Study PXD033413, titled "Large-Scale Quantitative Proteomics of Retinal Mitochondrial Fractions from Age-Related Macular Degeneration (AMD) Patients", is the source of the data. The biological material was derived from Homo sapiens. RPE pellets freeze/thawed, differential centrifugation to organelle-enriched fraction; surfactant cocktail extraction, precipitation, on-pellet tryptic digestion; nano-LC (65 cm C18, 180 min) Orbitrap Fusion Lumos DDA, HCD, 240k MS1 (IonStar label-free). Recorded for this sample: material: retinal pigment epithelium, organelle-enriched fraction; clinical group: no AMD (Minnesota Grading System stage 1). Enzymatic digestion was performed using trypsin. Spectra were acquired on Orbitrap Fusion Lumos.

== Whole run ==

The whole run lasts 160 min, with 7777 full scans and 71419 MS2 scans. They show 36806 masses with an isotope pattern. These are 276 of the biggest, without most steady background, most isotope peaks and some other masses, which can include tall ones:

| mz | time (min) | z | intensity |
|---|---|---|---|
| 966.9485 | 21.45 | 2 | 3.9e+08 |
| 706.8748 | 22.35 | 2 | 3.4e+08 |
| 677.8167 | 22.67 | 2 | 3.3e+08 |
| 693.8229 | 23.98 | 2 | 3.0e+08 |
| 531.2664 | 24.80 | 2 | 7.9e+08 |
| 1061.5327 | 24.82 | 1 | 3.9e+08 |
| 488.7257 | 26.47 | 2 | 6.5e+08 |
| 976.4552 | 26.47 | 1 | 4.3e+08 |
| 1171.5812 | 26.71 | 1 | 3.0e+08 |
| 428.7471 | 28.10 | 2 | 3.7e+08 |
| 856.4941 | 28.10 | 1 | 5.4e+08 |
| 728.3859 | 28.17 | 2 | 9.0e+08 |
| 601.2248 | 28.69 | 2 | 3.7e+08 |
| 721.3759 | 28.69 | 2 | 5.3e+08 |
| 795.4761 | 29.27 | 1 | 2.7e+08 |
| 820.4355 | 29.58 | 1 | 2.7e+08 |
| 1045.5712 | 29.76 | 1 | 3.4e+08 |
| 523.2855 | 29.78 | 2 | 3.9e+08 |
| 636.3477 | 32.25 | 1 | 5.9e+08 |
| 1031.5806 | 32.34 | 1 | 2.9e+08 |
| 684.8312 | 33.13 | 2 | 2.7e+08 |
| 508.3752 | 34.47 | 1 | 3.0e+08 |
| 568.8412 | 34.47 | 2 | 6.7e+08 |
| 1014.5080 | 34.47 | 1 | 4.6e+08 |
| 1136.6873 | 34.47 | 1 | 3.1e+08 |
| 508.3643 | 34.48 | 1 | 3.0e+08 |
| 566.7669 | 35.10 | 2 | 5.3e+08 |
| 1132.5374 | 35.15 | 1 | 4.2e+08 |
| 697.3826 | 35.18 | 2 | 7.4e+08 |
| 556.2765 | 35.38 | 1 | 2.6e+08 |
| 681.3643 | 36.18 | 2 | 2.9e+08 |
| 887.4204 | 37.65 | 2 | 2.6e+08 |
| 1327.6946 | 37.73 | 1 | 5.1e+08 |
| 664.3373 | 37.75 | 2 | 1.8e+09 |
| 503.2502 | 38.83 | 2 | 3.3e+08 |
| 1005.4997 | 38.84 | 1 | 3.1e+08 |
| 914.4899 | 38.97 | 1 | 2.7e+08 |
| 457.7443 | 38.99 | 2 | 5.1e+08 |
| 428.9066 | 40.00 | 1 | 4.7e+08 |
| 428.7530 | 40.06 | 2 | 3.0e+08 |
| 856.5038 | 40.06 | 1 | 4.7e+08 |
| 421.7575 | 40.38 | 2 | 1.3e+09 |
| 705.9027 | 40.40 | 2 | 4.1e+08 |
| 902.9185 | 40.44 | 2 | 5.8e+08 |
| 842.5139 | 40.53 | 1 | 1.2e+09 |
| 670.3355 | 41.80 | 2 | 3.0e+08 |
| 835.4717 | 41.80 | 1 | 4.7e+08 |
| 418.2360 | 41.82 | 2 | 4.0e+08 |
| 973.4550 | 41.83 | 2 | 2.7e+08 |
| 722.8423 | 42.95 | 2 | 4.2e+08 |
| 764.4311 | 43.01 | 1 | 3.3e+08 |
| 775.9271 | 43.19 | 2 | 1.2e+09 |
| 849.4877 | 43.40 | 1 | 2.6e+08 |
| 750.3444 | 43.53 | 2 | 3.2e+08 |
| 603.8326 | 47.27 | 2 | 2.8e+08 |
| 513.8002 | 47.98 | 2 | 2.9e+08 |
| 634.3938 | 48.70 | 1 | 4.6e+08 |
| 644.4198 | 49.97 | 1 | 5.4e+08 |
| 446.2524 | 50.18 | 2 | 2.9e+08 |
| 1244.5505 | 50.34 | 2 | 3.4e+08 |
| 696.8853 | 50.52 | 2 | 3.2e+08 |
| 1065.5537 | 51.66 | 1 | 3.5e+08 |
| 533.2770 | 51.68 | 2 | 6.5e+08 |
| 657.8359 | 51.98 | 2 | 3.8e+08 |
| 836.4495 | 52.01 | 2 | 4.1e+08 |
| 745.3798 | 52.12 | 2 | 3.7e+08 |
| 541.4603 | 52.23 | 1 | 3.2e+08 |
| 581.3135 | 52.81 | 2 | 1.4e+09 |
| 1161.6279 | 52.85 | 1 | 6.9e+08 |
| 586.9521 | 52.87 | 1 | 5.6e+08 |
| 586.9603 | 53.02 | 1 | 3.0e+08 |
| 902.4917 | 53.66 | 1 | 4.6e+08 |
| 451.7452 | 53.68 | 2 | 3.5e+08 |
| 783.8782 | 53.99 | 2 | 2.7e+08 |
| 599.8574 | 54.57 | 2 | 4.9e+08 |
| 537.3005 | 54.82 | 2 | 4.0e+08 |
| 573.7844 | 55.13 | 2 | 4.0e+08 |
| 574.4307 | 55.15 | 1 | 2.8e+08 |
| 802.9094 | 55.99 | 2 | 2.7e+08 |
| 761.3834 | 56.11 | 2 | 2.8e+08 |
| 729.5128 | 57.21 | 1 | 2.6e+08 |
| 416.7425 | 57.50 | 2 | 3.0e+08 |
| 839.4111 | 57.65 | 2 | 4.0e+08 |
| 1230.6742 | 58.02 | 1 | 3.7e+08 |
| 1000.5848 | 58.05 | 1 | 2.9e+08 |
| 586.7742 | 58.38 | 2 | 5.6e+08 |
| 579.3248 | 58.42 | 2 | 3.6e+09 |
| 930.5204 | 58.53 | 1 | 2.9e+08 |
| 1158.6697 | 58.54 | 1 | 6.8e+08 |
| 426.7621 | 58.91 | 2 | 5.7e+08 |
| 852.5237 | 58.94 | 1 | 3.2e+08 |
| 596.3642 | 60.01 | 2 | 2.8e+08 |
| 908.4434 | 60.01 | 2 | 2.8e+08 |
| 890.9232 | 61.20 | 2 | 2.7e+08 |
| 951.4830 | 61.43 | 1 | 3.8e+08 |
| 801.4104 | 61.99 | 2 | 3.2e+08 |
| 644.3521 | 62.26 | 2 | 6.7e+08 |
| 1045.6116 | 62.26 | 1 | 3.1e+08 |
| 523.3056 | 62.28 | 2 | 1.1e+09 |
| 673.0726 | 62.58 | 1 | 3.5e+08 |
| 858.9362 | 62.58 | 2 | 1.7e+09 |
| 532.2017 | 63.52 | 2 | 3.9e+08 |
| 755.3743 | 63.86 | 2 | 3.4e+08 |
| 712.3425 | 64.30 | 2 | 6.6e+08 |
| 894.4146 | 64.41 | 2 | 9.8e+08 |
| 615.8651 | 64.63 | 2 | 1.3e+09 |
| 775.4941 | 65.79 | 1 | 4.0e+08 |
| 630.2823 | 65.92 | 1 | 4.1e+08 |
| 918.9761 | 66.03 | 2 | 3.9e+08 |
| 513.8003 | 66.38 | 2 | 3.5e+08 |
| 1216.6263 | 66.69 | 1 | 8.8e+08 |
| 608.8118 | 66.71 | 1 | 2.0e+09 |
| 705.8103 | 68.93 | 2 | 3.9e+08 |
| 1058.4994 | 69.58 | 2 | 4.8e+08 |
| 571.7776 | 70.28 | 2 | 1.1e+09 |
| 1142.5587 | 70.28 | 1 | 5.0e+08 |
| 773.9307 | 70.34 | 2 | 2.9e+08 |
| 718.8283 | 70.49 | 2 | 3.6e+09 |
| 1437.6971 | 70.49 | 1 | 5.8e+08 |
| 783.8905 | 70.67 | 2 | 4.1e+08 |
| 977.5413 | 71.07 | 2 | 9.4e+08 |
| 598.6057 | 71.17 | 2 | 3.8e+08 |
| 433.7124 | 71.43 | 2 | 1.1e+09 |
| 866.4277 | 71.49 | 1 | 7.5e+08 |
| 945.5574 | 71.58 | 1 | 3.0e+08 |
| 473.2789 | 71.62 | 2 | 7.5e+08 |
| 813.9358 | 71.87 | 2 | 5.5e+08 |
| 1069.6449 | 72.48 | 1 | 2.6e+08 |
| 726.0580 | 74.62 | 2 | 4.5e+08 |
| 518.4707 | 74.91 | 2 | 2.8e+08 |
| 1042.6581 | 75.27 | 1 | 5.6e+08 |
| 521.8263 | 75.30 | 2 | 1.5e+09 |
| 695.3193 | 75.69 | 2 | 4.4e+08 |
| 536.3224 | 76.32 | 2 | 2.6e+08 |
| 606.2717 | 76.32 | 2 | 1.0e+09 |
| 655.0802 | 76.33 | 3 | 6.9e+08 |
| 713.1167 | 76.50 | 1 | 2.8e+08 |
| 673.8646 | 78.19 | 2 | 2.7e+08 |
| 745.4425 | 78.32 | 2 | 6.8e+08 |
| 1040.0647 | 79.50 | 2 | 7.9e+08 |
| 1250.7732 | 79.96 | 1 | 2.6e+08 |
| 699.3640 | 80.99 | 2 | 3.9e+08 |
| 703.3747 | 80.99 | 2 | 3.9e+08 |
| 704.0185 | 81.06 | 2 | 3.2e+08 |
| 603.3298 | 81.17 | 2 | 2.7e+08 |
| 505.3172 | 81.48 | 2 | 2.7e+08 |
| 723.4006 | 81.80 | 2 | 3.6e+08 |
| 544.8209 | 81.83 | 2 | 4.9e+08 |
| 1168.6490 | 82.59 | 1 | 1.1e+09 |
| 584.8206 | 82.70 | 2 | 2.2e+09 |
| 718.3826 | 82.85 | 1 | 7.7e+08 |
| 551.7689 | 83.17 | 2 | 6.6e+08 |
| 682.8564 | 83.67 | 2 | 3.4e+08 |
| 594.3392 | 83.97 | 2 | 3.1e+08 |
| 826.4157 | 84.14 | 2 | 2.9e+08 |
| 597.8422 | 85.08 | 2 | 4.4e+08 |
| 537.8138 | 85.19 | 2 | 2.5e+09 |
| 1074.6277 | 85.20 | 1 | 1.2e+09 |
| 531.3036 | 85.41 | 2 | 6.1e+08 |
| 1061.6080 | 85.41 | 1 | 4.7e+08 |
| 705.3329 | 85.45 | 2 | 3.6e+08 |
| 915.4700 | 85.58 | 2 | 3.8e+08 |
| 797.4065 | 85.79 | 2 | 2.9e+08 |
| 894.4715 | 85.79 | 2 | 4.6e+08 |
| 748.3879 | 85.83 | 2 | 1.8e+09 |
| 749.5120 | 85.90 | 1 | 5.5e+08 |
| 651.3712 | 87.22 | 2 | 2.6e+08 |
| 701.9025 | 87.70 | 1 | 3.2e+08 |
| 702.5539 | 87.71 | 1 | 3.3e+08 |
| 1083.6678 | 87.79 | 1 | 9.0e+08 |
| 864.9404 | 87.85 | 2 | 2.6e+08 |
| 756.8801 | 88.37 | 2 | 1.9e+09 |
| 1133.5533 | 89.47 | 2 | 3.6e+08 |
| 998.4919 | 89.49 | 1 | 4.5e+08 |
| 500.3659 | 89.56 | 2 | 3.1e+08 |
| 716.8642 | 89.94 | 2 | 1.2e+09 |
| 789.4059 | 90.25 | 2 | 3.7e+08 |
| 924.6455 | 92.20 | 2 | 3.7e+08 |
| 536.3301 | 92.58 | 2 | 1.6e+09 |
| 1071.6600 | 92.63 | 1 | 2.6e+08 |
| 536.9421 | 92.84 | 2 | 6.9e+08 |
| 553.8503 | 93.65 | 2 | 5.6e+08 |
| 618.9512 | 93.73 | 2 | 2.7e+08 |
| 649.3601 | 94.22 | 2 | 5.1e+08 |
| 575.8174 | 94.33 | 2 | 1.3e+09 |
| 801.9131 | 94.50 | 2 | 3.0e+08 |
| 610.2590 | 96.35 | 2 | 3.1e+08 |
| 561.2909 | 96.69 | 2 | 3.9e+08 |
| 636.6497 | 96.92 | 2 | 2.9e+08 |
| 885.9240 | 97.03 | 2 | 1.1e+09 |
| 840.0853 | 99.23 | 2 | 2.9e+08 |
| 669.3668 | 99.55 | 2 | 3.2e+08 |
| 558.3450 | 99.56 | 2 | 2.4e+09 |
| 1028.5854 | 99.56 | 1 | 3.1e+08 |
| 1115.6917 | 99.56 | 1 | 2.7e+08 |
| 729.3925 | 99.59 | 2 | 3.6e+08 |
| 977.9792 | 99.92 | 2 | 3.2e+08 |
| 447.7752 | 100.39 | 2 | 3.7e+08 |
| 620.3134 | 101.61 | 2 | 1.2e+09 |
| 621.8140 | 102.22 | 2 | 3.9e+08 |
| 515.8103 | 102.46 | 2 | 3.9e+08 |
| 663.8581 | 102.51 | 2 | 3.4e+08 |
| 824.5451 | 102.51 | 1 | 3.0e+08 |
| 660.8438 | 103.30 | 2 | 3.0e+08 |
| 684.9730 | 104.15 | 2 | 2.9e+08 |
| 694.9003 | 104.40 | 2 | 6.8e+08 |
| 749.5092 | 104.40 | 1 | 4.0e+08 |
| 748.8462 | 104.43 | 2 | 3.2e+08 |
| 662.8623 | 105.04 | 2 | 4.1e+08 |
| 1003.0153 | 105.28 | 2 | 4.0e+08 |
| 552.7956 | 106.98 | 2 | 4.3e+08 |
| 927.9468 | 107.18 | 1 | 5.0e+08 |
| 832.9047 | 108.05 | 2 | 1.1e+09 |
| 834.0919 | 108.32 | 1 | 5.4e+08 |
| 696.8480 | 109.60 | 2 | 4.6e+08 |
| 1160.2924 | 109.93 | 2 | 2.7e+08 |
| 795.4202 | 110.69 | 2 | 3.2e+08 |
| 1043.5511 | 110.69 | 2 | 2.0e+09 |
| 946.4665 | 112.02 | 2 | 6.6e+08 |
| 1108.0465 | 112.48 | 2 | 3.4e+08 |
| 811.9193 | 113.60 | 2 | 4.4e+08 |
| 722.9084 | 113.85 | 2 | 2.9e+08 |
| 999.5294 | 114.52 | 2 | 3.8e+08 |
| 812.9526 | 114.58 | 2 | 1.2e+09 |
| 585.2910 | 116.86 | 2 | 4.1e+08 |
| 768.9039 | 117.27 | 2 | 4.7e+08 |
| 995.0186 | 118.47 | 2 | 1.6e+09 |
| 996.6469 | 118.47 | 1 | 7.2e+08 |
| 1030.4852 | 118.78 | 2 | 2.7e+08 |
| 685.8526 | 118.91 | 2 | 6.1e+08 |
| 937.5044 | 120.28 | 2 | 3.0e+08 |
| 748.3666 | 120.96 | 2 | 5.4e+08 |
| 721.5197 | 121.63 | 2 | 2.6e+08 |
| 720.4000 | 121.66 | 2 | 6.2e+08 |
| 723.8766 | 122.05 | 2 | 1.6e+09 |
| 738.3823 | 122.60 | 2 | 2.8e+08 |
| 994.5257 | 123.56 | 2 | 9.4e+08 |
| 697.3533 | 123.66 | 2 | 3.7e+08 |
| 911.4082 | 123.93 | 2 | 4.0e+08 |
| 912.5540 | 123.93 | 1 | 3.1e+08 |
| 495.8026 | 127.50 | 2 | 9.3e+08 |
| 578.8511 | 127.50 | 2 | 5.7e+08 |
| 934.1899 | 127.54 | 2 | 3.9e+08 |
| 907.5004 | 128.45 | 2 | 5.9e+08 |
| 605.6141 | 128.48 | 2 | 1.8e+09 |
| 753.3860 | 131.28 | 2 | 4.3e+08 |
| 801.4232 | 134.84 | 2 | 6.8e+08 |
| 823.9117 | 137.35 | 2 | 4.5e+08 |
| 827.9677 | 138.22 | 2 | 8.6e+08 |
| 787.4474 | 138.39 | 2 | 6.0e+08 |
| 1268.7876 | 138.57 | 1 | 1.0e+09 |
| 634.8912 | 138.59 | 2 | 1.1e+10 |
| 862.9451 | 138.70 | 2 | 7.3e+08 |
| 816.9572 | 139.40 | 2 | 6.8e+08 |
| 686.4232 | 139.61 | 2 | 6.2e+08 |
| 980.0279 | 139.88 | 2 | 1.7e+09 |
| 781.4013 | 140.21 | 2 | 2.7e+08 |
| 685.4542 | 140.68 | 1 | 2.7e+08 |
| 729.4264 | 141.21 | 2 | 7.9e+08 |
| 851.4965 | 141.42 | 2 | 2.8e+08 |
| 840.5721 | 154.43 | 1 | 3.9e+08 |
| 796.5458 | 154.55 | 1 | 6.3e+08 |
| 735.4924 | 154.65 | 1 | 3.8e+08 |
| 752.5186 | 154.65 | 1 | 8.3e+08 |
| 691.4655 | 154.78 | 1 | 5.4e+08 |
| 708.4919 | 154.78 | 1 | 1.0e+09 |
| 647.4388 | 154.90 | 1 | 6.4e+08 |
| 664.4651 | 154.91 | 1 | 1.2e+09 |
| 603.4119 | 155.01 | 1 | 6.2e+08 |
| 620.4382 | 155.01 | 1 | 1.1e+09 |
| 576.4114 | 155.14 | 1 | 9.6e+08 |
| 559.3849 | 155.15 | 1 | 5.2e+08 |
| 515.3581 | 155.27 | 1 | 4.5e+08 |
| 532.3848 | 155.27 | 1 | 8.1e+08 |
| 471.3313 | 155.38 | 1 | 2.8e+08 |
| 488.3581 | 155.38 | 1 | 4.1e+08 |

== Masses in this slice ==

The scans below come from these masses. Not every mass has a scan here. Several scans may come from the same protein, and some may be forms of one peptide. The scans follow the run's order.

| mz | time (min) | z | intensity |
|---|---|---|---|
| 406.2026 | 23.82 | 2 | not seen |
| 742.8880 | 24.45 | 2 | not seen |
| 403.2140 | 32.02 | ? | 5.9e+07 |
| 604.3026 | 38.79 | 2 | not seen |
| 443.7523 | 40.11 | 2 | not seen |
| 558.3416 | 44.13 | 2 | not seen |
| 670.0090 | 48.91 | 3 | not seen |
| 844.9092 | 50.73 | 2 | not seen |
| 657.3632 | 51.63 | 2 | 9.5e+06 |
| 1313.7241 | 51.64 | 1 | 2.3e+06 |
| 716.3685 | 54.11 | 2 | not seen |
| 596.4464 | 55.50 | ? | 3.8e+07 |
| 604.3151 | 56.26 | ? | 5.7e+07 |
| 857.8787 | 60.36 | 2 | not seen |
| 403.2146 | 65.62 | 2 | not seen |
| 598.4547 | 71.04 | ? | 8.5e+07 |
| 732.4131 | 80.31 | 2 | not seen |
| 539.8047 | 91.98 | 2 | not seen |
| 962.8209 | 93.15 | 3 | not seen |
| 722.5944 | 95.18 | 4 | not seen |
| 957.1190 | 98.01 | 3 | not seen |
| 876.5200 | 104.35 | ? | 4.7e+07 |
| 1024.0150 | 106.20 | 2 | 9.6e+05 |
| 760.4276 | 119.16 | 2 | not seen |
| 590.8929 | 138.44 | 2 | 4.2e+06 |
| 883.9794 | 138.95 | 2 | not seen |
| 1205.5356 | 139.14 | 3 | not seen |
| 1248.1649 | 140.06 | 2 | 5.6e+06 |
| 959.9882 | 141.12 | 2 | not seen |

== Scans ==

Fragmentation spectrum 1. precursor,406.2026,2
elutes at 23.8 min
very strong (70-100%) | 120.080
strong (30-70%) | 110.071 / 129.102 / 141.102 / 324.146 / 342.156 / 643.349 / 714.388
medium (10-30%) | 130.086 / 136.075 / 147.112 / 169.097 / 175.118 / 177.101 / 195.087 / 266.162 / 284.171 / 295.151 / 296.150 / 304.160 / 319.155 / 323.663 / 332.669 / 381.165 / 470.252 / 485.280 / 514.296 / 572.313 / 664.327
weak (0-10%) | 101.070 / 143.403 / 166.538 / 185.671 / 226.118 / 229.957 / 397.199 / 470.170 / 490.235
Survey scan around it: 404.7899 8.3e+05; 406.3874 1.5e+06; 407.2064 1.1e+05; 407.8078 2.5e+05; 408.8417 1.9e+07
Peaks accounted for: -
Suggested sequence: no reliable match

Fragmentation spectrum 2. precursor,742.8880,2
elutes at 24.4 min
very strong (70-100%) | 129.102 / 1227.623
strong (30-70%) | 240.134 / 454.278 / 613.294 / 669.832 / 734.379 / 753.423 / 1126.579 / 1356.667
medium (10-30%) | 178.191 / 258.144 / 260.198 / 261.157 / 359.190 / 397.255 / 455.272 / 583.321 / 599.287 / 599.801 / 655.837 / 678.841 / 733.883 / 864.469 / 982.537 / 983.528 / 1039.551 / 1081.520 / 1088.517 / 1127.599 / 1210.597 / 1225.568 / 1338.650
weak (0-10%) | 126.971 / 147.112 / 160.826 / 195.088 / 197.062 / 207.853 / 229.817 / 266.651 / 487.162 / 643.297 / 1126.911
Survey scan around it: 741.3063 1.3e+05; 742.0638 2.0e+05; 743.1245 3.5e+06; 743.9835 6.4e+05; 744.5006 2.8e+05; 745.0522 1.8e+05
Peaks accounted for: y1-H2O+ (129.102), y1+ (147.112), internal GH (195.088), b2-H2O+ (240.134), b2+ (258.144), y2+ (260.198), b3+ (359.190), y3+ (397.255), y4+ (454.278), y5+ (583.321), b12++ (613.294), b13++ (669.832), y13++ (678.841), parent-H2O++ (733.883), parent-NH3++ (734.379), y7+ (753.423), y8-NH3+ (864.469), y9+ (982.537), y10+ (1039.551), b11+ (1088.517), y11+ (1126.579), y12-NH3+ (1210.597), b12+ (1225.568), y12+ (1227.623), b13+ (1338.650), y13+ (1356.667)
Suggested sequence: KETSGTQGIEGHLK
Assignment confidence: very strong
Protein: Isoform 2 of NADH dehydrogenase [ubiquinone] flavoprotein 3, mitochondrial (NDUFV3, P56181-2)

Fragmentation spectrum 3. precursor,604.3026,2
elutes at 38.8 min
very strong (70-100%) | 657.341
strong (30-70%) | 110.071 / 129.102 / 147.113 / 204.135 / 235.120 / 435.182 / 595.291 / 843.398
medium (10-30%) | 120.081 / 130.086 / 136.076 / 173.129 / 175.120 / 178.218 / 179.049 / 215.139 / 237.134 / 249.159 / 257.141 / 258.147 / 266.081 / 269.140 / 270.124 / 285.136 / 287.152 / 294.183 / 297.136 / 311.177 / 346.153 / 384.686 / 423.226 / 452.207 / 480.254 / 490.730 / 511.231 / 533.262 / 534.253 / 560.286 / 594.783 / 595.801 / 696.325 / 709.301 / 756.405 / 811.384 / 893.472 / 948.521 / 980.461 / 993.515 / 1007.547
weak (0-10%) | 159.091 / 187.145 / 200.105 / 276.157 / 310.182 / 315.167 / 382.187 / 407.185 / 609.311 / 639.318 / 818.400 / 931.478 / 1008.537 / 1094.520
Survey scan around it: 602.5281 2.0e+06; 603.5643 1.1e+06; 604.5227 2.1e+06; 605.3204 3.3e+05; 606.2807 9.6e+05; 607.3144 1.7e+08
Peaks accounted for: H immonium (110.071), F immonium (120.081), y1-H2O+ (129.102), y1-NH3+ (130.086), y1+ (147.113), W immonium (159.091), internal PH (235.120), internal HV (237.134), internal HF-CO (257.141), y2-H2O+ (258.147), y2+ (276.157), internal HF (285.136), a2+ (287.152), b2-H2O+ (297.136), internal PHF (382.187), b6-NH3++ (384.686), y3+ (423.226), b3-NH3+ (435.182), b3+ (452.207), internal PHFE (511.231), b4-H2O+ (533.262), b4-NH3+ (534.253), y4+ (560.286), parent-NH3++ (595.801), y5-H2O+ (639.318), y5+ (657.341), y6+ (756.405), y7+ (893.472)
Suggested sequence: QWHVPHFEK
Assignment confidence: very strong
Protein: Spermatogenesis-associated protein 20 (SPATA20, Q8TB22)

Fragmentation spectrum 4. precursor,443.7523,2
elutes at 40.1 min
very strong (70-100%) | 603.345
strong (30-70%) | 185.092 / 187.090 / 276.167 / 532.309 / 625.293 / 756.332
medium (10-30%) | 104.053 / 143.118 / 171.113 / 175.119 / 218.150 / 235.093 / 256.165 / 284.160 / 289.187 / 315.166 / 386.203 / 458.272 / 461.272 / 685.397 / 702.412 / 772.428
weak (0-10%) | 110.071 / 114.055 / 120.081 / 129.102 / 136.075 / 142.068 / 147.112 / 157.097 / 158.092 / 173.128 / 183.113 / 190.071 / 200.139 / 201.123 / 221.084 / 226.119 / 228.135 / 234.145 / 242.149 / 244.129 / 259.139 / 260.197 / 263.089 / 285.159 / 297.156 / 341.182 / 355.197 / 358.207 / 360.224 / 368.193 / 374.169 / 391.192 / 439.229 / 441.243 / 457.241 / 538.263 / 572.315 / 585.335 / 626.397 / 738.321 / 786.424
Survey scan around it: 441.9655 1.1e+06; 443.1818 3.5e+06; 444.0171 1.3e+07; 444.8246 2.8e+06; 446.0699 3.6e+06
Peaks accounted for: b1+ (114.055), y1-H2O+ (129.102), y1+ (147.112), a2+ (157.097), b2+ (185.092), y2-H2O+ (200.139), y2-NH3+ (201.123), y2+ (218.150), internal AAT-H2O (226.119), internal AVA (242.149), internal AAT (244.129), a3+ (256.165), b3+ (284.160), y3+ (289.187), internal AATA (315.166), b4+ (355.197), y4+ (360.224), y5+ (461.272), y6+ (532.309), y7-H2O+ (585.335), y7+ (603.345), y8+ (702.412)
Suggested sequence: (+42.01)-AAVAATAAAK
Assignment confidence: very strong
Protein: Very-long-chain (3R)-3-hydroxyacyl-CoA dehydratase 2 (HACD2, Q6Y1H2)
Another precursor seems to contribute: MMSFDTR [z=2] - y1+ (175.119), b2+ (263.089), y2+ (276.167), y3+ (391.192), y4+ (538.263), y5+ (625.293), y6+ (756.332)

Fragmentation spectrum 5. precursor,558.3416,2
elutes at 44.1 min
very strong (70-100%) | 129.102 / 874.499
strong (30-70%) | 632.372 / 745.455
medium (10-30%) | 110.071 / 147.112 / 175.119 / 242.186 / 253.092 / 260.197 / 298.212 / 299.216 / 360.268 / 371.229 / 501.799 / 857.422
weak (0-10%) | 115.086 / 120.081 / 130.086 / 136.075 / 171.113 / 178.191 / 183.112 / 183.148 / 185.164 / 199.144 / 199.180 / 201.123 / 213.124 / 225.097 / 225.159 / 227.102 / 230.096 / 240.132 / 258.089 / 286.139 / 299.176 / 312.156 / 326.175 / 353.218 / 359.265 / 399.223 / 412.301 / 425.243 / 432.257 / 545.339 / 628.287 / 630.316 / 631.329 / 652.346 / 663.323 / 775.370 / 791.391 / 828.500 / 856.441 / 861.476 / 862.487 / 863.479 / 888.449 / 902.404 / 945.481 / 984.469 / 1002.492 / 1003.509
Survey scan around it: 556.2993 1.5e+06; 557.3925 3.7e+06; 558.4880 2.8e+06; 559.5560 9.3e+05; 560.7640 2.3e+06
Peaks accounted for: y1+ (175.119), b2-NH3+ (225.159), b2+ (242.186), b3-H2O+ (353.218), b3+ (371.229), y4+ (432.257), y9++ (501.799), y5+ (545.339), y6+ (632.372), y7+ (745.455), y8+ (874.499)
Suggested sequence: LKEISLSAVR
Assignment confidence: very strong
Protein: Tyrosine-protein kinase transmembrane receptor ROR2 (ROR2, Q01974)

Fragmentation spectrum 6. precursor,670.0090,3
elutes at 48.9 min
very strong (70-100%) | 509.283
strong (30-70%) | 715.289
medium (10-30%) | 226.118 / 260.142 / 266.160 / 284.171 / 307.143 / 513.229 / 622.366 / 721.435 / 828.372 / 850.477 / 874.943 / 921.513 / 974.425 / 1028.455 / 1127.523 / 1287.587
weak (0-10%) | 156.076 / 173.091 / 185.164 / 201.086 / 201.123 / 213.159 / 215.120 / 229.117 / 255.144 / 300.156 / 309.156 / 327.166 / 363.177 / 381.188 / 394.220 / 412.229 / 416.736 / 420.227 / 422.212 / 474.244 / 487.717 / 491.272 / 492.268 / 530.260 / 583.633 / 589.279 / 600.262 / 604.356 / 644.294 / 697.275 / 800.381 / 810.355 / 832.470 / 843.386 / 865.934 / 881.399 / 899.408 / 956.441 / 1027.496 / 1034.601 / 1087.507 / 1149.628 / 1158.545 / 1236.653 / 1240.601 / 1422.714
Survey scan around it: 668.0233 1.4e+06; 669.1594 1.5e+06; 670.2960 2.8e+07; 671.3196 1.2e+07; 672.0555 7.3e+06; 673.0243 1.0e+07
Peaks accounted for: internal AT (173.091), internal VL-CO (185.164), internal AE (201.086), internal DL-CO (201.123), internal VL (213.159), internal PQ (226.118), internal DL (229.117), y4++ (255.144), b2+ (260.142), y2-H2O+ (266.160), y2+ (284.171), internal DLA (300.156), internal PGAT (327.166), internal PQH (363.177), y3-H2O+ (394.220), y3+ (412.229), y7-H2O++ (416.736), b10++ (487.717), y4-H2O+ (491.272), y4+ (509.283), internal PGATGE (513.229), y17+++ (583.633), y5+ (622.366), b13++ (644.294), y6+ (721.435), y7-H2O+ (832.470), y7+ (850.477), y17-H2O++ (865.934), y17++ (874.943), y8+ (921.513), b10+ (974.425), y9+ (1034.601), b11+ (1087.507), y10+ (1149.628), b12+ (1158.545), y11+ (1236.653), b13+ (1287.587), y13+ (1422.714)
Suggested sequence: MKPGATGESDLAEVLPQHK
Assignment confidence: very strong
Protein: Acyl-CoA dehydrogenase family member 11 (ACAD11, Q709F0)

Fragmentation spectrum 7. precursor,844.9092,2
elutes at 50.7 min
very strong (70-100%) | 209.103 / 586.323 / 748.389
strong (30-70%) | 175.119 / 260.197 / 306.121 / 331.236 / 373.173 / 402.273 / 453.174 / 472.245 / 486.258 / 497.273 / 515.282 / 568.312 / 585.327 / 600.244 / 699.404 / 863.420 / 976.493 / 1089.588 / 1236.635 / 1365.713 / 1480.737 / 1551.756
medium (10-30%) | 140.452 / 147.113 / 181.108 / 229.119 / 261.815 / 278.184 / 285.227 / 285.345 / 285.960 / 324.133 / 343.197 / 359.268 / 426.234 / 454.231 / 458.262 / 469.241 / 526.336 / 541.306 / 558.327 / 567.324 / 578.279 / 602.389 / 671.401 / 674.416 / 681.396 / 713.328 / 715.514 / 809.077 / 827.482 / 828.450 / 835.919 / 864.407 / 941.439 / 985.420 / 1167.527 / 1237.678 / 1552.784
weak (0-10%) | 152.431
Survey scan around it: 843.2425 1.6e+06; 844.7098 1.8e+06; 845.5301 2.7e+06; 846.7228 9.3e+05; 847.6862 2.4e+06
Peaks accounted for: y1+ (175.119), a2+ (181.108), b2+ (209.103), internal LD (229.119), b3-H2O+ (306.121), b3+ (324.133), b4+ (453.174), y4+ (578.279), b5+ (600.244), b6+ (713.328), y6+ (748.389), parent-H2O++ (835.919), y7+ (863.420), b8+ (941.439), y8+ (976.493), y9+ (1089.588), y10+ (1236.635), y11+ (1365.713), y12+ (1480.737), y13+ (1551.756)
Suggested sequence: HADEFLLDLGHHER
Assignment confidence: very strong
Protein: Alpha-(1,6)-fucosyltransferase (FUT8, Q9BYC5)

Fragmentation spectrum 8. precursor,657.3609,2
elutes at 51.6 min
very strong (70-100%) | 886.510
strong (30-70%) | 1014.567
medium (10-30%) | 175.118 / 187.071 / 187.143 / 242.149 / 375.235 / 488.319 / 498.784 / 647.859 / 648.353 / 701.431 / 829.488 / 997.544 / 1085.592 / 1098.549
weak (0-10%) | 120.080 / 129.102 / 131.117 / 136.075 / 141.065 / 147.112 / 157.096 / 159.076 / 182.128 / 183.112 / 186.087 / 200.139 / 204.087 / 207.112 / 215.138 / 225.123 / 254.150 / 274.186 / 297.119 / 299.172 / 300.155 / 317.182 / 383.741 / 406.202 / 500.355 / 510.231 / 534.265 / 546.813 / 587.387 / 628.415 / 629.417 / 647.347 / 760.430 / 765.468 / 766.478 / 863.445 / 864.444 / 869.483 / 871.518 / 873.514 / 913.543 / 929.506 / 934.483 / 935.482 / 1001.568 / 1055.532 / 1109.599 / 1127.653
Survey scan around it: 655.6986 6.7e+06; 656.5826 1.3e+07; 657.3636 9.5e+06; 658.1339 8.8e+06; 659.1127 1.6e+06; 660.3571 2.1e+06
Peaks accounted for: a2+ (159.076), y1+ (175.118), internal QG (186.087), b2+ (187.071), internal LT-CO (187.143), internal LT (215.138), internal LQ (242.149), y2+ (274.186), internal LQG (299.172), b3+ (300.155), y3+ (375.235), y4+ (488.319), y9-H2O++ (498.784), y5+ (587.387), parent-H2O++ (648.353), y6+ (701.431), y7+ (829.488), y8-NH3+ (869.483), y8+ (886.510), y9-NH3+ (997.544), y9+ (1014.567), y10+ (1127.653)
Suggested sequence: GELQGQNVLTVR
Assignment confidence: very strong
Protein: Spermatogenesis-associated protein 20 (SPATA20, Q8TB22)

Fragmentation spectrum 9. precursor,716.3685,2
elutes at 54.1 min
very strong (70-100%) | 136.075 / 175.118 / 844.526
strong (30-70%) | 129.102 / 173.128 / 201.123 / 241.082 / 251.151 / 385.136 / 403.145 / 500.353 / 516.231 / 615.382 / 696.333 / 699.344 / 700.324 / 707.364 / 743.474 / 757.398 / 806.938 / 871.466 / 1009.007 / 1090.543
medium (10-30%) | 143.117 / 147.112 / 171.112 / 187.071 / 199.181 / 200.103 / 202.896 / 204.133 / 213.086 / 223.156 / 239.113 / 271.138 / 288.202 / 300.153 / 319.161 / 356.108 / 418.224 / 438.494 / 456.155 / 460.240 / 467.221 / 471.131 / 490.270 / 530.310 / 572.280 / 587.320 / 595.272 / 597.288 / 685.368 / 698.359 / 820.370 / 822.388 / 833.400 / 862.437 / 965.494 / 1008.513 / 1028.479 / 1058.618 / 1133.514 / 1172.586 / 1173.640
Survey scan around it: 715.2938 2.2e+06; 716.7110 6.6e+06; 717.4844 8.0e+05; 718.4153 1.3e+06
Peaks accounted for: y1+ (175.118), b2-H2O+ (241.082), y2+ (288.202), b3-H2O+ (356.108), b4-H2O+ (471.131), y4+ (500.353), y10++ (587.320), y5+ (615.382), parent-H2O++ (707.364), y6+ (743.474), y7+ (844.526), y9+ (1058.618), y10+ (1173.640)
Suggested sequence: EEDDVTKDIVLR
Assignment confidence: very strong
Protein: Wolframin (WFS1, O76024)

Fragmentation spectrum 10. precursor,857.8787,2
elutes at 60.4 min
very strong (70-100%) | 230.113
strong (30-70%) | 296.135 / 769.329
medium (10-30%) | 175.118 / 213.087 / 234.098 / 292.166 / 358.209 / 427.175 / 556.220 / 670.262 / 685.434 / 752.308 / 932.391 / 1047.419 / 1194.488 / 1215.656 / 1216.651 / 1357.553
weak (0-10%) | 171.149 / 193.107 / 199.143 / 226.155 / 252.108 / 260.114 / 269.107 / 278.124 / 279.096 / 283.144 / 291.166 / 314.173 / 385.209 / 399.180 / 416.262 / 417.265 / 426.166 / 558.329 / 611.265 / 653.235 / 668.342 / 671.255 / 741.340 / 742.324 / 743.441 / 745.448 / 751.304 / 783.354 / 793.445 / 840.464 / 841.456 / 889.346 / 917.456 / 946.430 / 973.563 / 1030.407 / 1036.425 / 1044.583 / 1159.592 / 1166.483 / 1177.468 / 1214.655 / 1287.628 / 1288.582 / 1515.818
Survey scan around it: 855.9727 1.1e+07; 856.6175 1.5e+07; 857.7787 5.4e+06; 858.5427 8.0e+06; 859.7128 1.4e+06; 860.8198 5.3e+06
Peaks accounted for: y2-NH3+ (213.087), internal KP (226.155), y2+ (230.113), internal HM (269.107), b3-H2O+ (278.124), internal YD (279.096), internal YK (292.166), b3+ (296.135), y3+ (358.209), a4+ (399.180), internal YDF (426.166), b4+ (427.175), b5+ (556.220), b6-NH3+ (653.235), y5+ (668.342), b6+ (670.262), b7-NH3+ (752.308), b7+ (769.329), b8+ (932.391), y7+ (946.430), b9+ (1047.419), b10-NH3+ (1177.468), b10+ (1194.488), y10+ (1288.582), b11+ (1357.553)
Suggested sequence: GTHMENVYDFYKPN
Assignment confidence: very strong
Protein: Hydroxymethylglutaryl-CoA synthase, mitochondrial (HMGCS2, P54868)

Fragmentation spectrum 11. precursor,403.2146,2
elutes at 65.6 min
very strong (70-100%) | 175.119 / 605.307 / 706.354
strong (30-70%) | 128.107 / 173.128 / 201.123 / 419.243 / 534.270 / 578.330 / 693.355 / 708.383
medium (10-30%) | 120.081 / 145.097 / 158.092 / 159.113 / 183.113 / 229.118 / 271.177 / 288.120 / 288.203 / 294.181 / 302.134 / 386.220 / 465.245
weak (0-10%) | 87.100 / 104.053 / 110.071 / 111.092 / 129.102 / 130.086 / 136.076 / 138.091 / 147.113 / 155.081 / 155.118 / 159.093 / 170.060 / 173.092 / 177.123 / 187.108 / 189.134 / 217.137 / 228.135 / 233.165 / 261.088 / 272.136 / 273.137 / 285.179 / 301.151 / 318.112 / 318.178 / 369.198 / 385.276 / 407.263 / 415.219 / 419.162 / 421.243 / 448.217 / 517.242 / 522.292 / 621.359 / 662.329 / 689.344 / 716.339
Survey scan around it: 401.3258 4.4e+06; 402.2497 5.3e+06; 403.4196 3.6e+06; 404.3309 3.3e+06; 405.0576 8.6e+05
Peaks accounted for: M immonium (104.053), internal TA-CO (145.097), internal TA-H2O (155.081), y1-NH3+ (158.092), internal TA (173.092), a2+ (173.128), y1+ (175.119), b2-H2O+ (183.113), b2+ (201.123), y2-NH3+ (271.177), internal TAD (288.120), y2+ (288.203), internal ADM (318.112), internal TADM (419.162), y3+ (419.243), y4-NH3+ (517.242), y4+ (534.270), y5+ (605.307), y6+ (706.354)
Suggested sequence: VTADMIR
Assignment confidence: very strong
Protein: NADH-cytochrome b5 reductase 1 (CYB5R1, Q9UHQ9)

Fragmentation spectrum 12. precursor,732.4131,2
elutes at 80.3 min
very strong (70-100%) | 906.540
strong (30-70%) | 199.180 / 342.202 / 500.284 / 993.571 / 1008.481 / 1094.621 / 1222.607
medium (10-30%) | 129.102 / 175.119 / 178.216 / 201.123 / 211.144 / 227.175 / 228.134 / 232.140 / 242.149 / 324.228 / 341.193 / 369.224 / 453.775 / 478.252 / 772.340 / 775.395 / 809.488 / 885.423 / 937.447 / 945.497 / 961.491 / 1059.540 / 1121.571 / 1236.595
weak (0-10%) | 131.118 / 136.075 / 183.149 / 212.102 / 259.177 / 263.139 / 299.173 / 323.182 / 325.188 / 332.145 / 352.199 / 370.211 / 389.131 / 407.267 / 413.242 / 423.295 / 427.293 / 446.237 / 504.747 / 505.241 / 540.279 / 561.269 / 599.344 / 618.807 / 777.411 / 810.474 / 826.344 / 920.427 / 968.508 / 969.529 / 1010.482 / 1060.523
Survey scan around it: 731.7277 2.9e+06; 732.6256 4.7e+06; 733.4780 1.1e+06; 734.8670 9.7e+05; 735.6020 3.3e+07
Peaks accounted for: y1+ (175.119), b3+ (242.149), internal GLQ (299.173), b4-H2O+ (352.199), b4+ (370.211), internal PPIV (407.267), internal IVPL (423.295), y8++ (453.775), y4+ (500.284), b6-H2O+ (540.279), y7+ (809.488), y8+ (906.540), y9+ (993.571), y10+ (1094.621)
Suggested sequence: AGLQTSPPIVPLDR
Assignment confidence: very strong
Protein: Peroxisomal membrane protein PEX16 (PEX16, Q9Y5Y5)

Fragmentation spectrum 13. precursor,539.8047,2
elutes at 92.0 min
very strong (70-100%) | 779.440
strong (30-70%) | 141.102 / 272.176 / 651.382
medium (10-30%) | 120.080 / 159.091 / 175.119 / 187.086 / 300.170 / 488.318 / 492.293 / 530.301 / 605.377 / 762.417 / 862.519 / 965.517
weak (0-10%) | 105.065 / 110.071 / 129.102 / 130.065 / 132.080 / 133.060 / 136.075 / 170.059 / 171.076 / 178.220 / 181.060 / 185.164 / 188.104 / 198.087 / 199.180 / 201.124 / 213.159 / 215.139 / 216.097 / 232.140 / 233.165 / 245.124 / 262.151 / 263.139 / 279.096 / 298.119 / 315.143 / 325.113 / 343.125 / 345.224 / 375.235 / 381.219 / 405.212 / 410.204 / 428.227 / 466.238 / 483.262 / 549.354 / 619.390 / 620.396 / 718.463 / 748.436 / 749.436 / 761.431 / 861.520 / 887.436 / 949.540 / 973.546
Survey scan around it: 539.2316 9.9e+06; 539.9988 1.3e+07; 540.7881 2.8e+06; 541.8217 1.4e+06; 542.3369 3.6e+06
Peaks accounted for: Y immonium (136.075), W immonium (159.091), y1+ (175.119), internal LS (201.124), y2-NH3+ (245.124), y2+ (262.151), a2+ (272.176), b2+ (300.170), internal WQ (315.143), y3+ (375.235), y6-H2O++ (381.219), internal QYL (405.212), b3+ (428.227), y7++ (483.262), y4+ (488.318), y5+ (651.382), y6-H2O+ (761.431), y6-NH3+ (762.417), y6+ (779.440), y7+ (965.517)
Suggested sequence: LWQYLLSR
Assignment confidence: very strong
Protein: Catechol O-methyltransferase domain-containing protein 1 (COMTD1, Q86VU5)

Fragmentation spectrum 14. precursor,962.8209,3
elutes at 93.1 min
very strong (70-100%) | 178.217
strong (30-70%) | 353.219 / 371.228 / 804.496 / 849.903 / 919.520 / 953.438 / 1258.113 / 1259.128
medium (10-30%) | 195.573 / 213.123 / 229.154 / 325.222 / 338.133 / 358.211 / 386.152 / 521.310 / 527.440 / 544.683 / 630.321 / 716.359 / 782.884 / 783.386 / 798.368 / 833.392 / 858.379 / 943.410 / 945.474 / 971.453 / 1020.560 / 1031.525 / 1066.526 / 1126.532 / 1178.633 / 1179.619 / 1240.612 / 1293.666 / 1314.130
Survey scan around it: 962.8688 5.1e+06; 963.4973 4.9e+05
Peaks accounted for: -
Suggested sequence: no confident match

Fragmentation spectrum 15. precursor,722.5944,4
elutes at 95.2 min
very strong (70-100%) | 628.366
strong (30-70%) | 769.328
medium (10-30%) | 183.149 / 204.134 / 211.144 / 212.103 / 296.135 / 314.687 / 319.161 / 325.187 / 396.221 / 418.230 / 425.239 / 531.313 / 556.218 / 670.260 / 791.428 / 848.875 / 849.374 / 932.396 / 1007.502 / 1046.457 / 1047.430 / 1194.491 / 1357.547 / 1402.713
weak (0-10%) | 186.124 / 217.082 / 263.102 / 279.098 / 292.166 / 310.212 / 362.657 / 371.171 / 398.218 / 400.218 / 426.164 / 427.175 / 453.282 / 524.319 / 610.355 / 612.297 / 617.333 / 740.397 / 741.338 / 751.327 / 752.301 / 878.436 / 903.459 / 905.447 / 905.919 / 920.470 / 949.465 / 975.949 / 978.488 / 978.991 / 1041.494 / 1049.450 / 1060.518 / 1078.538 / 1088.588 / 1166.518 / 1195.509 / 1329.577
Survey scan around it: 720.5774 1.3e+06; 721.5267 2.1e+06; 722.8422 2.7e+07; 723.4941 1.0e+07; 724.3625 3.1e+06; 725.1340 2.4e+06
Against scan 10, this peptide measures about 1172.61 Da heavier. The peaks in common include that scan's b4+, b5+, b6+, b7+, b8+, b9+, b10+ and b11+. Shifted by that mass: that scan's y2+ to 1402.713 (y13+ here).
Peaks accounted for: internal PI-CO (183.149), y2-H2O+ (186.124), y2+ (204.134), internal PI (211.144), internal PN (212.103), internal SE (217.082), internal DF (263.102), internal YD (279.098), internal YK (292.166), b3+ (296.135), internal PIV (310.212), y6++ (314.687), y3+ (319.161), internal PNL (325.187), y7++ (396.221), y4-H2O+ (400.218), y4+ (418.230), internal PIVD (425.239), internal YDF (426.164), b4+ (427.175), internal KPNL (453.282), y5+ (531.313), b5+ (556.218), y6-H2O+ (610.355), internal PNLASE (612.297), y6+ (628.366), b6+ (670.260), a7+ (741.338), b7-NH3+ (752.301), b7+ (769.328), y7+ (791.428), b14++ (848.875), b14++ 13C (849.374), y8+ (920.470), b8+ (932.396), y17++ (978.488), y17++ 13C (978.991), y9+ (1007.502), b9+ (1047.430), y10-H2O+ (1060.518), y10+ (1078.538), b10+ (1194.491), b11+ (1357.547), y13+ (1402.713)
Suggested sequence: GTHMENVYDFYKPNLASEYPIVDGK
Assignment confidence: very strong
Protein: Hydroxymethylglutaryl-CoA synthase, mitochondrial (HMGCS2, P54868)

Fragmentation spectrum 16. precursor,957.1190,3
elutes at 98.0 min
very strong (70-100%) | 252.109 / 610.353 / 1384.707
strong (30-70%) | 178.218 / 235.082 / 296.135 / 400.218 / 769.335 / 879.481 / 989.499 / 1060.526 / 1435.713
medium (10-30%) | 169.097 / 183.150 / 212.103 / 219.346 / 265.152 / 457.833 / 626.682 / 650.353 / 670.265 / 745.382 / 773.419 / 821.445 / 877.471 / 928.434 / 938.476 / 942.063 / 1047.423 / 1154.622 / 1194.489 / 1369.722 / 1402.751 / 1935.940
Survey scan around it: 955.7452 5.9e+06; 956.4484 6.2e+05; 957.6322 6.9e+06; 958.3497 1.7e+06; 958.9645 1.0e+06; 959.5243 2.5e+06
Peaks accounted for: internal PN (212.103), b3+ (296.135), y4+ (400.218), y6+ (610.353), b6+ (670.265), b7+ (769.335), y7+ (773.419), y9+ (989.499), b9+ (1047.423), y10+ (1060.526), b10+ (1194.489), y13+ (1384.707)
Suggested sequence: GTHMENVYDFYKPNLASEYPIVD(-18.01)GK
Assignment confidence: very weak
Protein: Hydroxymethylglutaryl-CoA synthase, mitochondrial (HMGCS2, P54868), if the peptide is right

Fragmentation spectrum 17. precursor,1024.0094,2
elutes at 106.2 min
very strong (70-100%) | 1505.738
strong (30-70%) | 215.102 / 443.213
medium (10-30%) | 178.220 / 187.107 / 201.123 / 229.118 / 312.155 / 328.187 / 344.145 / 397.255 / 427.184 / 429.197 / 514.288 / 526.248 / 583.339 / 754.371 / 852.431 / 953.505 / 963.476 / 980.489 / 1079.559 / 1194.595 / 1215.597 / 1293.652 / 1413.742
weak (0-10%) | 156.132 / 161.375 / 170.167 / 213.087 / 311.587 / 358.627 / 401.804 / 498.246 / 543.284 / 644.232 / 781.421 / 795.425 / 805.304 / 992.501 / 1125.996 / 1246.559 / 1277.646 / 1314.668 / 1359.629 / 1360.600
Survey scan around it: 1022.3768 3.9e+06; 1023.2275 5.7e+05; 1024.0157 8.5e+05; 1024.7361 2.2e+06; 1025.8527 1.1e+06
Peaks accounted for: a2+ (187.107), internal DI-CO (201.123), internal PD (213.087), b2+ (215.102), internal DI (229.118), internal DVP (312.155), b3+ (328.187), internal DID (344.145), y3+ (397.255), internal DVPD (427.184), internal DVDV (429.197), b4+ (443.213), internal PDVDV (526.248), y4+ (583.339), b7+ (754.371), y6+ (795.425), y7+ (852.431), y8-NH3+ (963.476), y8+ (980.489), y9+ (1079.559), y10+ (1194.595), y11+ (1293.652), y13+ (1505.738)
Suggested sequence: VDIDVPDVDVQGPDWHLK
Assignment confidence: very strong
Protein: Neuroblast differentiation-associated protein AHNAK (AHNAK, Q09666)

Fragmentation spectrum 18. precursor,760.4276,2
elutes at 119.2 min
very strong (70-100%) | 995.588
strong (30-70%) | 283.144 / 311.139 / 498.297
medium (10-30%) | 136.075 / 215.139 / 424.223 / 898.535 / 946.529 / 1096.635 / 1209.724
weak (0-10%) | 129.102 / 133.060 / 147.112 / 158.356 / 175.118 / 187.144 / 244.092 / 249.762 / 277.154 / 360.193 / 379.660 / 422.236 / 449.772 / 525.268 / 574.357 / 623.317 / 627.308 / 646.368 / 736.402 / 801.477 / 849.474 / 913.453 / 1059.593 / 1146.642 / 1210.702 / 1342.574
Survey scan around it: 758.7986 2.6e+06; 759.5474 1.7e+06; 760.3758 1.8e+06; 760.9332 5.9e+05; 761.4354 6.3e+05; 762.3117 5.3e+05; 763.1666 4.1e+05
Peaks accounted for: y1-H2O+ (129.102), Y immonium (136.075), y1+ (147.112), internal LT-CO (187.144), internal LT (215.139), internal YL (277.154), a2+ (283.144), b2+ (311.139), b3+ (424.223), y8++ (449.772), y9++ (498.297), b4+ (525.268), y5+ (574.357), internal PPQVNS (623.317), y7+ (801.477), y8+ (898.535), y9+ (995.588), y10+ (1096.635), y11+ (1209.724)
Suggested sequence: FYLTPPQVNSILK
Assignment confidence: very strong
Protein: [Pyruvate dehydrogenase [acetyl-transferring]]-phosphatase 1, mitochondrial (PDP1, Q9P0J1)

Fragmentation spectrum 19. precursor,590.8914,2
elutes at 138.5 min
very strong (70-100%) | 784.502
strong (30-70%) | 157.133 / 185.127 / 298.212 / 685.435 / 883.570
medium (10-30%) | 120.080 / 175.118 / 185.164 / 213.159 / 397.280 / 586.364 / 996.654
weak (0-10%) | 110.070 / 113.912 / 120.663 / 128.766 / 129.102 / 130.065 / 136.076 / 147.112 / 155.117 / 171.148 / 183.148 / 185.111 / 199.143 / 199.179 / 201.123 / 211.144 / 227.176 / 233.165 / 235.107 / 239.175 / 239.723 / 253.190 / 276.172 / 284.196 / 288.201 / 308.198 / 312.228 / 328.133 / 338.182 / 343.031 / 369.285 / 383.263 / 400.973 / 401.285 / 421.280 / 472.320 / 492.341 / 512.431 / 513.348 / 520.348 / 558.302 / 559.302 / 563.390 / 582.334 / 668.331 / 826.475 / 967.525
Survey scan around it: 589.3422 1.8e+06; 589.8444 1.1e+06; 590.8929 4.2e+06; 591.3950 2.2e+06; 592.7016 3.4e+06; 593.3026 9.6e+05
Peaks accounted for: a2+ (157.133), internal VV-CO (171.148), y1+ (175.118), b2+ (185.127), internal LV-CO (185.164), internal VV (199.143), internal LL-CO (199.179), internal LV (213.159), internal LL (227.176), y2+ (288.201), b3+ (298.212), internal LVV (312.228), a4+ (369.285), b4+ (397.280), y3+ (401.285), y4+ (472.320), y5+ (586.364), y6+ (685.435), y7+ (784.502), y8+ (883.570), y9+ (996.654)
Suggested sequence: ALLVVVNALLR
Assignment confidence: very strong
Protein: Peroxisomal membrane protein 4 (PXMP4, Q9Y6I8)

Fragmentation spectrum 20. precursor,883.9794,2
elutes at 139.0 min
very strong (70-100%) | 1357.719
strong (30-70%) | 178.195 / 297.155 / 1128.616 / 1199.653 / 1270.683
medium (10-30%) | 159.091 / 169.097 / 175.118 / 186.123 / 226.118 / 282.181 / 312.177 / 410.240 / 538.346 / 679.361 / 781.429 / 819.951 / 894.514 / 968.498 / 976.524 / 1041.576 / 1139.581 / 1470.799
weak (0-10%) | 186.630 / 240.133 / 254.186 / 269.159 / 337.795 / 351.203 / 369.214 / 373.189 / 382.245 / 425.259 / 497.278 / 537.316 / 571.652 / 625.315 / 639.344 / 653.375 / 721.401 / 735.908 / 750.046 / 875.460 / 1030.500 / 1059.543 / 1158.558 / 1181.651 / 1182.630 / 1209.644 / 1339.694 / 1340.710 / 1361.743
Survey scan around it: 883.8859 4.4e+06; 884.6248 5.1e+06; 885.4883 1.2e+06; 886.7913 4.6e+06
Peaks accounted for: internal AP (169.097), y1+ (175.118), b3+ (226.118), internal APA (240.133), a4+ (269.159), internal PAI (282.181), b4+ (297.155), y2+ (312.177), internal PAIS (369.214), a5+ (382.245), b5+ (410.240), y3+ (425.259), b6+ (497.278), y4+ (538.346), b8+ (639.344), y5+ (653.375), y12++ (679.361), y13++ (735.908), y6+ (781.429), y15++ (819.951), parent-NH3++ (875.460), y7+ (894.514), y8+ (1041.576), y9+ (1128.616), y10-H2O+ (1181.651), y10-NH3+ (1182.630), y10+ (1199.653), y11+ (1270.683), y12-H2O+ (1339.694), y12-NH3+ (1340.710), y12+ (1357.719), y13+ (1470.799)
Suggested sequence: GAPAISAASFLQDLIHR
Assignment confidence: very strong
Protein: Metal cation symporter ZIP14 (SLC39A14, Q15043)

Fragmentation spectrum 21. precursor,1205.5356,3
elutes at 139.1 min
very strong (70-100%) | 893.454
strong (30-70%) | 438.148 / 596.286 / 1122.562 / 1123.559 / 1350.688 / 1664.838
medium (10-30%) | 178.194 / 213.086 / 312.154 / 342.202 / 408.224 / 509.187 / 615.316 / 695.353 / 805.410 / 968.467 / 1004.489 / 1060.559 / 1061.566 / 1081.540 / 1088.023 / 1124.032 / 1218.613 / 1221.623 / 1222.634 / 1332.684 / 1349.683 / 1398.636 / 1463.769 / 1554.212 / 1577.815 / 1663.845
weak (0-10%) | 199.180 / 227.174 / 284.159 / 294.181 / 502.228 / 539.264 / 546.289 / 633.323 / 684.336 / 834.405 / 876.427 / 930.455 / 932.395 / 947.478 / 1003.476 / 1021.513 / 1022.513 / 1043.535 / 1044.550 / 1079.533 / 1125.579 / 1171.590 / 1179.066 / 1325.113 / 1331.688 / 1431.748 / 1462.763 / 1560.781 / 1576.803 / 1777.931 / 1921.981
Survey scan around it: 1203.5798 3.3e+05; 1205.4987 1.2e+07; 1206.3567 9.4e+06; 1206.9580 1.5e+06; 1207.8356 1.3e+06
Peaks accounted for: internal PDV (312.154), internal EVL (342.202), b3+ (438.148), b4+ (509.187), y7+ (805.410), y8+ (968.467), y9+ (1081.540), y19++ (1088.023), y20++ (1123.559), y21-NH3++ (1179.066), y10+ (1218.613), y11+ (1331.688)
Suggested sequence: C(+39.99)FFAPDVFNC(+57.02)QAPDTGNMEVLHLYGSEEQKK
Assignment confidence: weak
Protein: Acyl-CoA dehydrogenase family member 11 (ACAD11, Q709F0), if the peptide is right

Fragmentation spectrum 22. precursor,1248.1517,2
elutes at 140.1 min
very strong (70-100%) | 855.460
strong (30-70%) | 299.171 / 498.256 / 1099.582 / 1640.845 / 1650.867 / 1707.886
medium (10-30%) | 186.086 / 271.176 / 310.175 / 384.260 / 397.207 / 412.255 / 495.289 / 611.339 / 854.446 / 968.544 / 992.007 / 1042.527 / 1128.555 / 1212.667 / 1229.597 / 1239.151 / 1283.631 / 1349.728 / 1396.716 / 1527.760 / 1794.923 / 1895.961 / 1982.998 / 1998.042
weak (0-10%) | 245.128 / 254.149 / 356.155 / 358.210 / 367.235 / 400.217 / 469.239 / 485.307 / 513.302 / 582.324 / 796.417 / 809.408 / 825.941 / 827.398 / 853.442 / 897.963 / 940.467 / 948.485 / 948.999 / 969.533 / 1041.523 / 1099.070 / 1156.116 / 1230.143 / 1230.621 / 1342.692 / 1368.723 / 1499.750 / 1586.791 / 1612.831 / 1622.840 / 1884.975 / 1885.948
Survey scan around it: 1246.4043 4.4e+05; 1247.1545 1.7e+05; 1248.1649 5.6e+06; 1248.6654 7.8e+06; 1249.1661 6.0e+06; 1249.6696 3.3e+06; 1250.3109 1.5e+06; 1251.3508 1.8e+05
Peaks accounted for: b3+ (186.086), internal PF (245.128), a4+ (271.176), b4+ (299.171), y2+ (310.175), internal LPF (358.210), a5+ (384.260), y3+ (397.207), b5+ (412.255), a6+ (485.307), b6-H2O+ (495.289), y4+ (498.256), b6+ (513.302), b7-H2O+ (582.324), y5+ (611.339), y14++ (825.941), y15++ (854.446), y7+ (855.460), y16++ (897.963), y17++ (948.485), y8+ (968.544), y18++ (992.007), y19++ (1042.527), y20++ (1099.070), y9+ (1099.582), b13-H2O+ (1128.555), y10+ (1212.667), parent-H2O++ (1239.151), b14+ (1283.631), y11+ (1349.728), a15+ (1368.723), b15+ (1396.716), b16+ (1527.760), b17-H2O+ (1622.840), b17+ (1640.845), y14+ (1650.867), y15+ (1707.886), y16+ (1794.923), b19+ (1884.975), y17+ (1895.961), y18+ (1982.998), b20+ (1998.042)
Suggested sequence: GGALLTSTSGPGFHLMLPFITSYK
Assignment confidence: very strong
Protein: Erlin-2 (ERLIN2, O94905)

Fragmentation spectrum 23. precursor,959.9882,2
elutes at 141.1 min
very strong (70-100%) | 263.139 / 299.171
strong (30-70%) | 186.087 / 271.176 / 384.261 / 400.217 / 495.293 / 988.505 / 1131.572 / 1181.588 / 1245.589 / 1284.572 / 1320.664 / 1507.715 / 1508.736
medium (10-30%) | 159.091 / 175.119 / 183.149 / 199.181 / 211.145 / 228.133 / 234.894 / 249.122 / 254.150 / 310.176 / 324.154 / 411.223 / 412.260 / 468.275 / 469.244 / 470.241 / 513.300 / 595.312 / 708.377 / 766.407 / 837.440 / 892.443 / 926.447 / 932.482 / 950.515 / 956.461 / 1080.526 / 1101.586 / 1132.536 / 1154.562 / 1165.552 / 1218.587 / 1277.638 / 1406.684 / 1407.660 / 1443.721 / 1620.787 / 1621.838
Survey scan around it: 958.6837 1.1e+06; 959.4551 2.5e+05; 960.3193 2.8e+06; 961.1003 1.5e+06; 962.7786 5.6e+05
Against scan 22, the neutral mass is about 576.33 Da lighter. Shared peaks include scan 22's b3+, b4+, b5+ and b6+. Moved by the same mass: scan 22's y15+ to 1131.572 (y10+ here), y16+ to 1218.587 (y11+ here), y18+ to 1406.684 (y13+ here).
Peaks accounted for: b3+ (186.087), y2+ (263.139), a4+ (271.176), b4+ (299.171), a5+ (384.261), b5+ (412.260), b6-H2O+ (495.293), b6+ (513.300), y10+ (1131.572), y11+ (1218.587), y13+ (1406.684), y14-CH4SO+ (1443.721), y14+ (1507.715), y15+ (1620.787)
Suggested sequence: GGALLTSTSGPGFHLM(+15.99)LPF
Assignment confidence: strong
Protein: Erlin-2 (ERLIN2, O94905)

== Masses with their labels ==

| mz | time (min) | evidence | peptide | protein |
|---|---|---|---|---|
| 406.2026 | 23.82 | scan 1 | no label | - |
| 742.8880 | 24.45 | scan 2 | KETSGTQGIEGHLK | NDUFV3 |
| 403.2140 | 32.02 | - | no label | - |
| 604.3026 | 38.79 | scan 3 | QWHVPHFEK | SPATA20 |
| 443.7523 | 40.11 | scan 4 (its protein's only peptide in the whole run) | (+42.01)-AAVAATAAAK | HACD2 (rests on one peptide) |
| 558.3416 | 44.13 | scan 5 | LKEISLSAVR | ROR2 |
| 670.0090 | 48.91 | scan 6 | MKPGATGESDLAEVLPQHK | ACAD11 |
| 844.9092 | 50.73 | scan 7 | HADEFLLDLGHHER | FUT8 |
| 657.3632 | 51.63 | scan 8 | GELQGQNVLTVR | SPATA20 |
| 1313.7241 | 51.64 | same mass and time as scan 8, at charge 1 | GELQGQNVLTVR | SPATA20 |
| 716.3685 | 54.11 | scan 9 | EEDDVTKDIVLR | WFS1 |
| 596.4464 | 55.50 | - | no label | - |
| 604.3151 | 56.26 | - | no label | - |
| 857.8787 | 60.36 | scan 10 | GTHMENVYDFYKPN | HMGCS2 |
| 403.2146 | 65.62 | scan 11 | VTADMIR | CYB5R1 |
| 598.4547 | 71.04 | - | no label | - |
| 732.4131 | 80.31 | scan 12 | AGLQTSPPIVPLDR | PEX16 |
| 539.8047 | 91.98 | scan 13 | LWQYLLSR | COMTD1 |
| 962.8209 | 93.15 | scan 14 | no label | - |
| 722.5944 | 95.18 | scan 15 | GTHMENVYDFYKPNLASEYPIVDGK | HMGCS2 |
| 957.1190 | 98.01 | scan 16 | GTHMENVYDFYKPNLASEYPIVD(-18.01)GK (only a guess) | HMGCS2, if the peptide is right |
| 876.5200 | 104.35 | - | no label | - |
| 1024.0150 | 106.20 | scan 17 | VDIDVPDVDVQGPDWHLK | AHNAK |
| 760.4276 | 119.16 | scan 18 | FYLTPPQVNSILK | PDP1 |
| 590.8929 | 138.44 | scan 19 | ALLVVVNALLR | PXMP4 |
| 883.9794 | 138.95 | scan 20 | GAPAISAASFLQDLIHR | SLC39A14 |
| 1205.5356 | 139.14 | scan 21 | C(+39.99)FFAPDVFNC(+57.02)QAPDTGNMEVLHLYGSEEQKK (only a guess) | ACAD11, if the peptide is right |
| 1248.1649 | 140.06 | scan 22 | GGALLTSTSGPGFHLMLPFITSYK | ERLIN2 |
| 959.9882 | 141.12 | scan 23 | GGALLTSTSGPGFHLM(+15.99)LPF | ERLIN2 |

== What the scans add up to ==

- Scans 3 and 8: 2 peptides of Spermatogenesis-associated protein 20 (SPATA20, Q8TB22). These scans cover residues 325-333 and 449-460 of its 786 residues.
- Scans 10 and 15: 2 peptides of Hydroxymethylglutaryl-CoA synthase, mitochondrial (HMGCS2, P54868). These scans cover residues 232-256 of its 508 residues. Scan 16 may belong here too.
- Scans 22 and 23: 2 peptides of Erlin-2 (ERLIN2, O94905). These scans cover residues 37-60 of its 339 residues.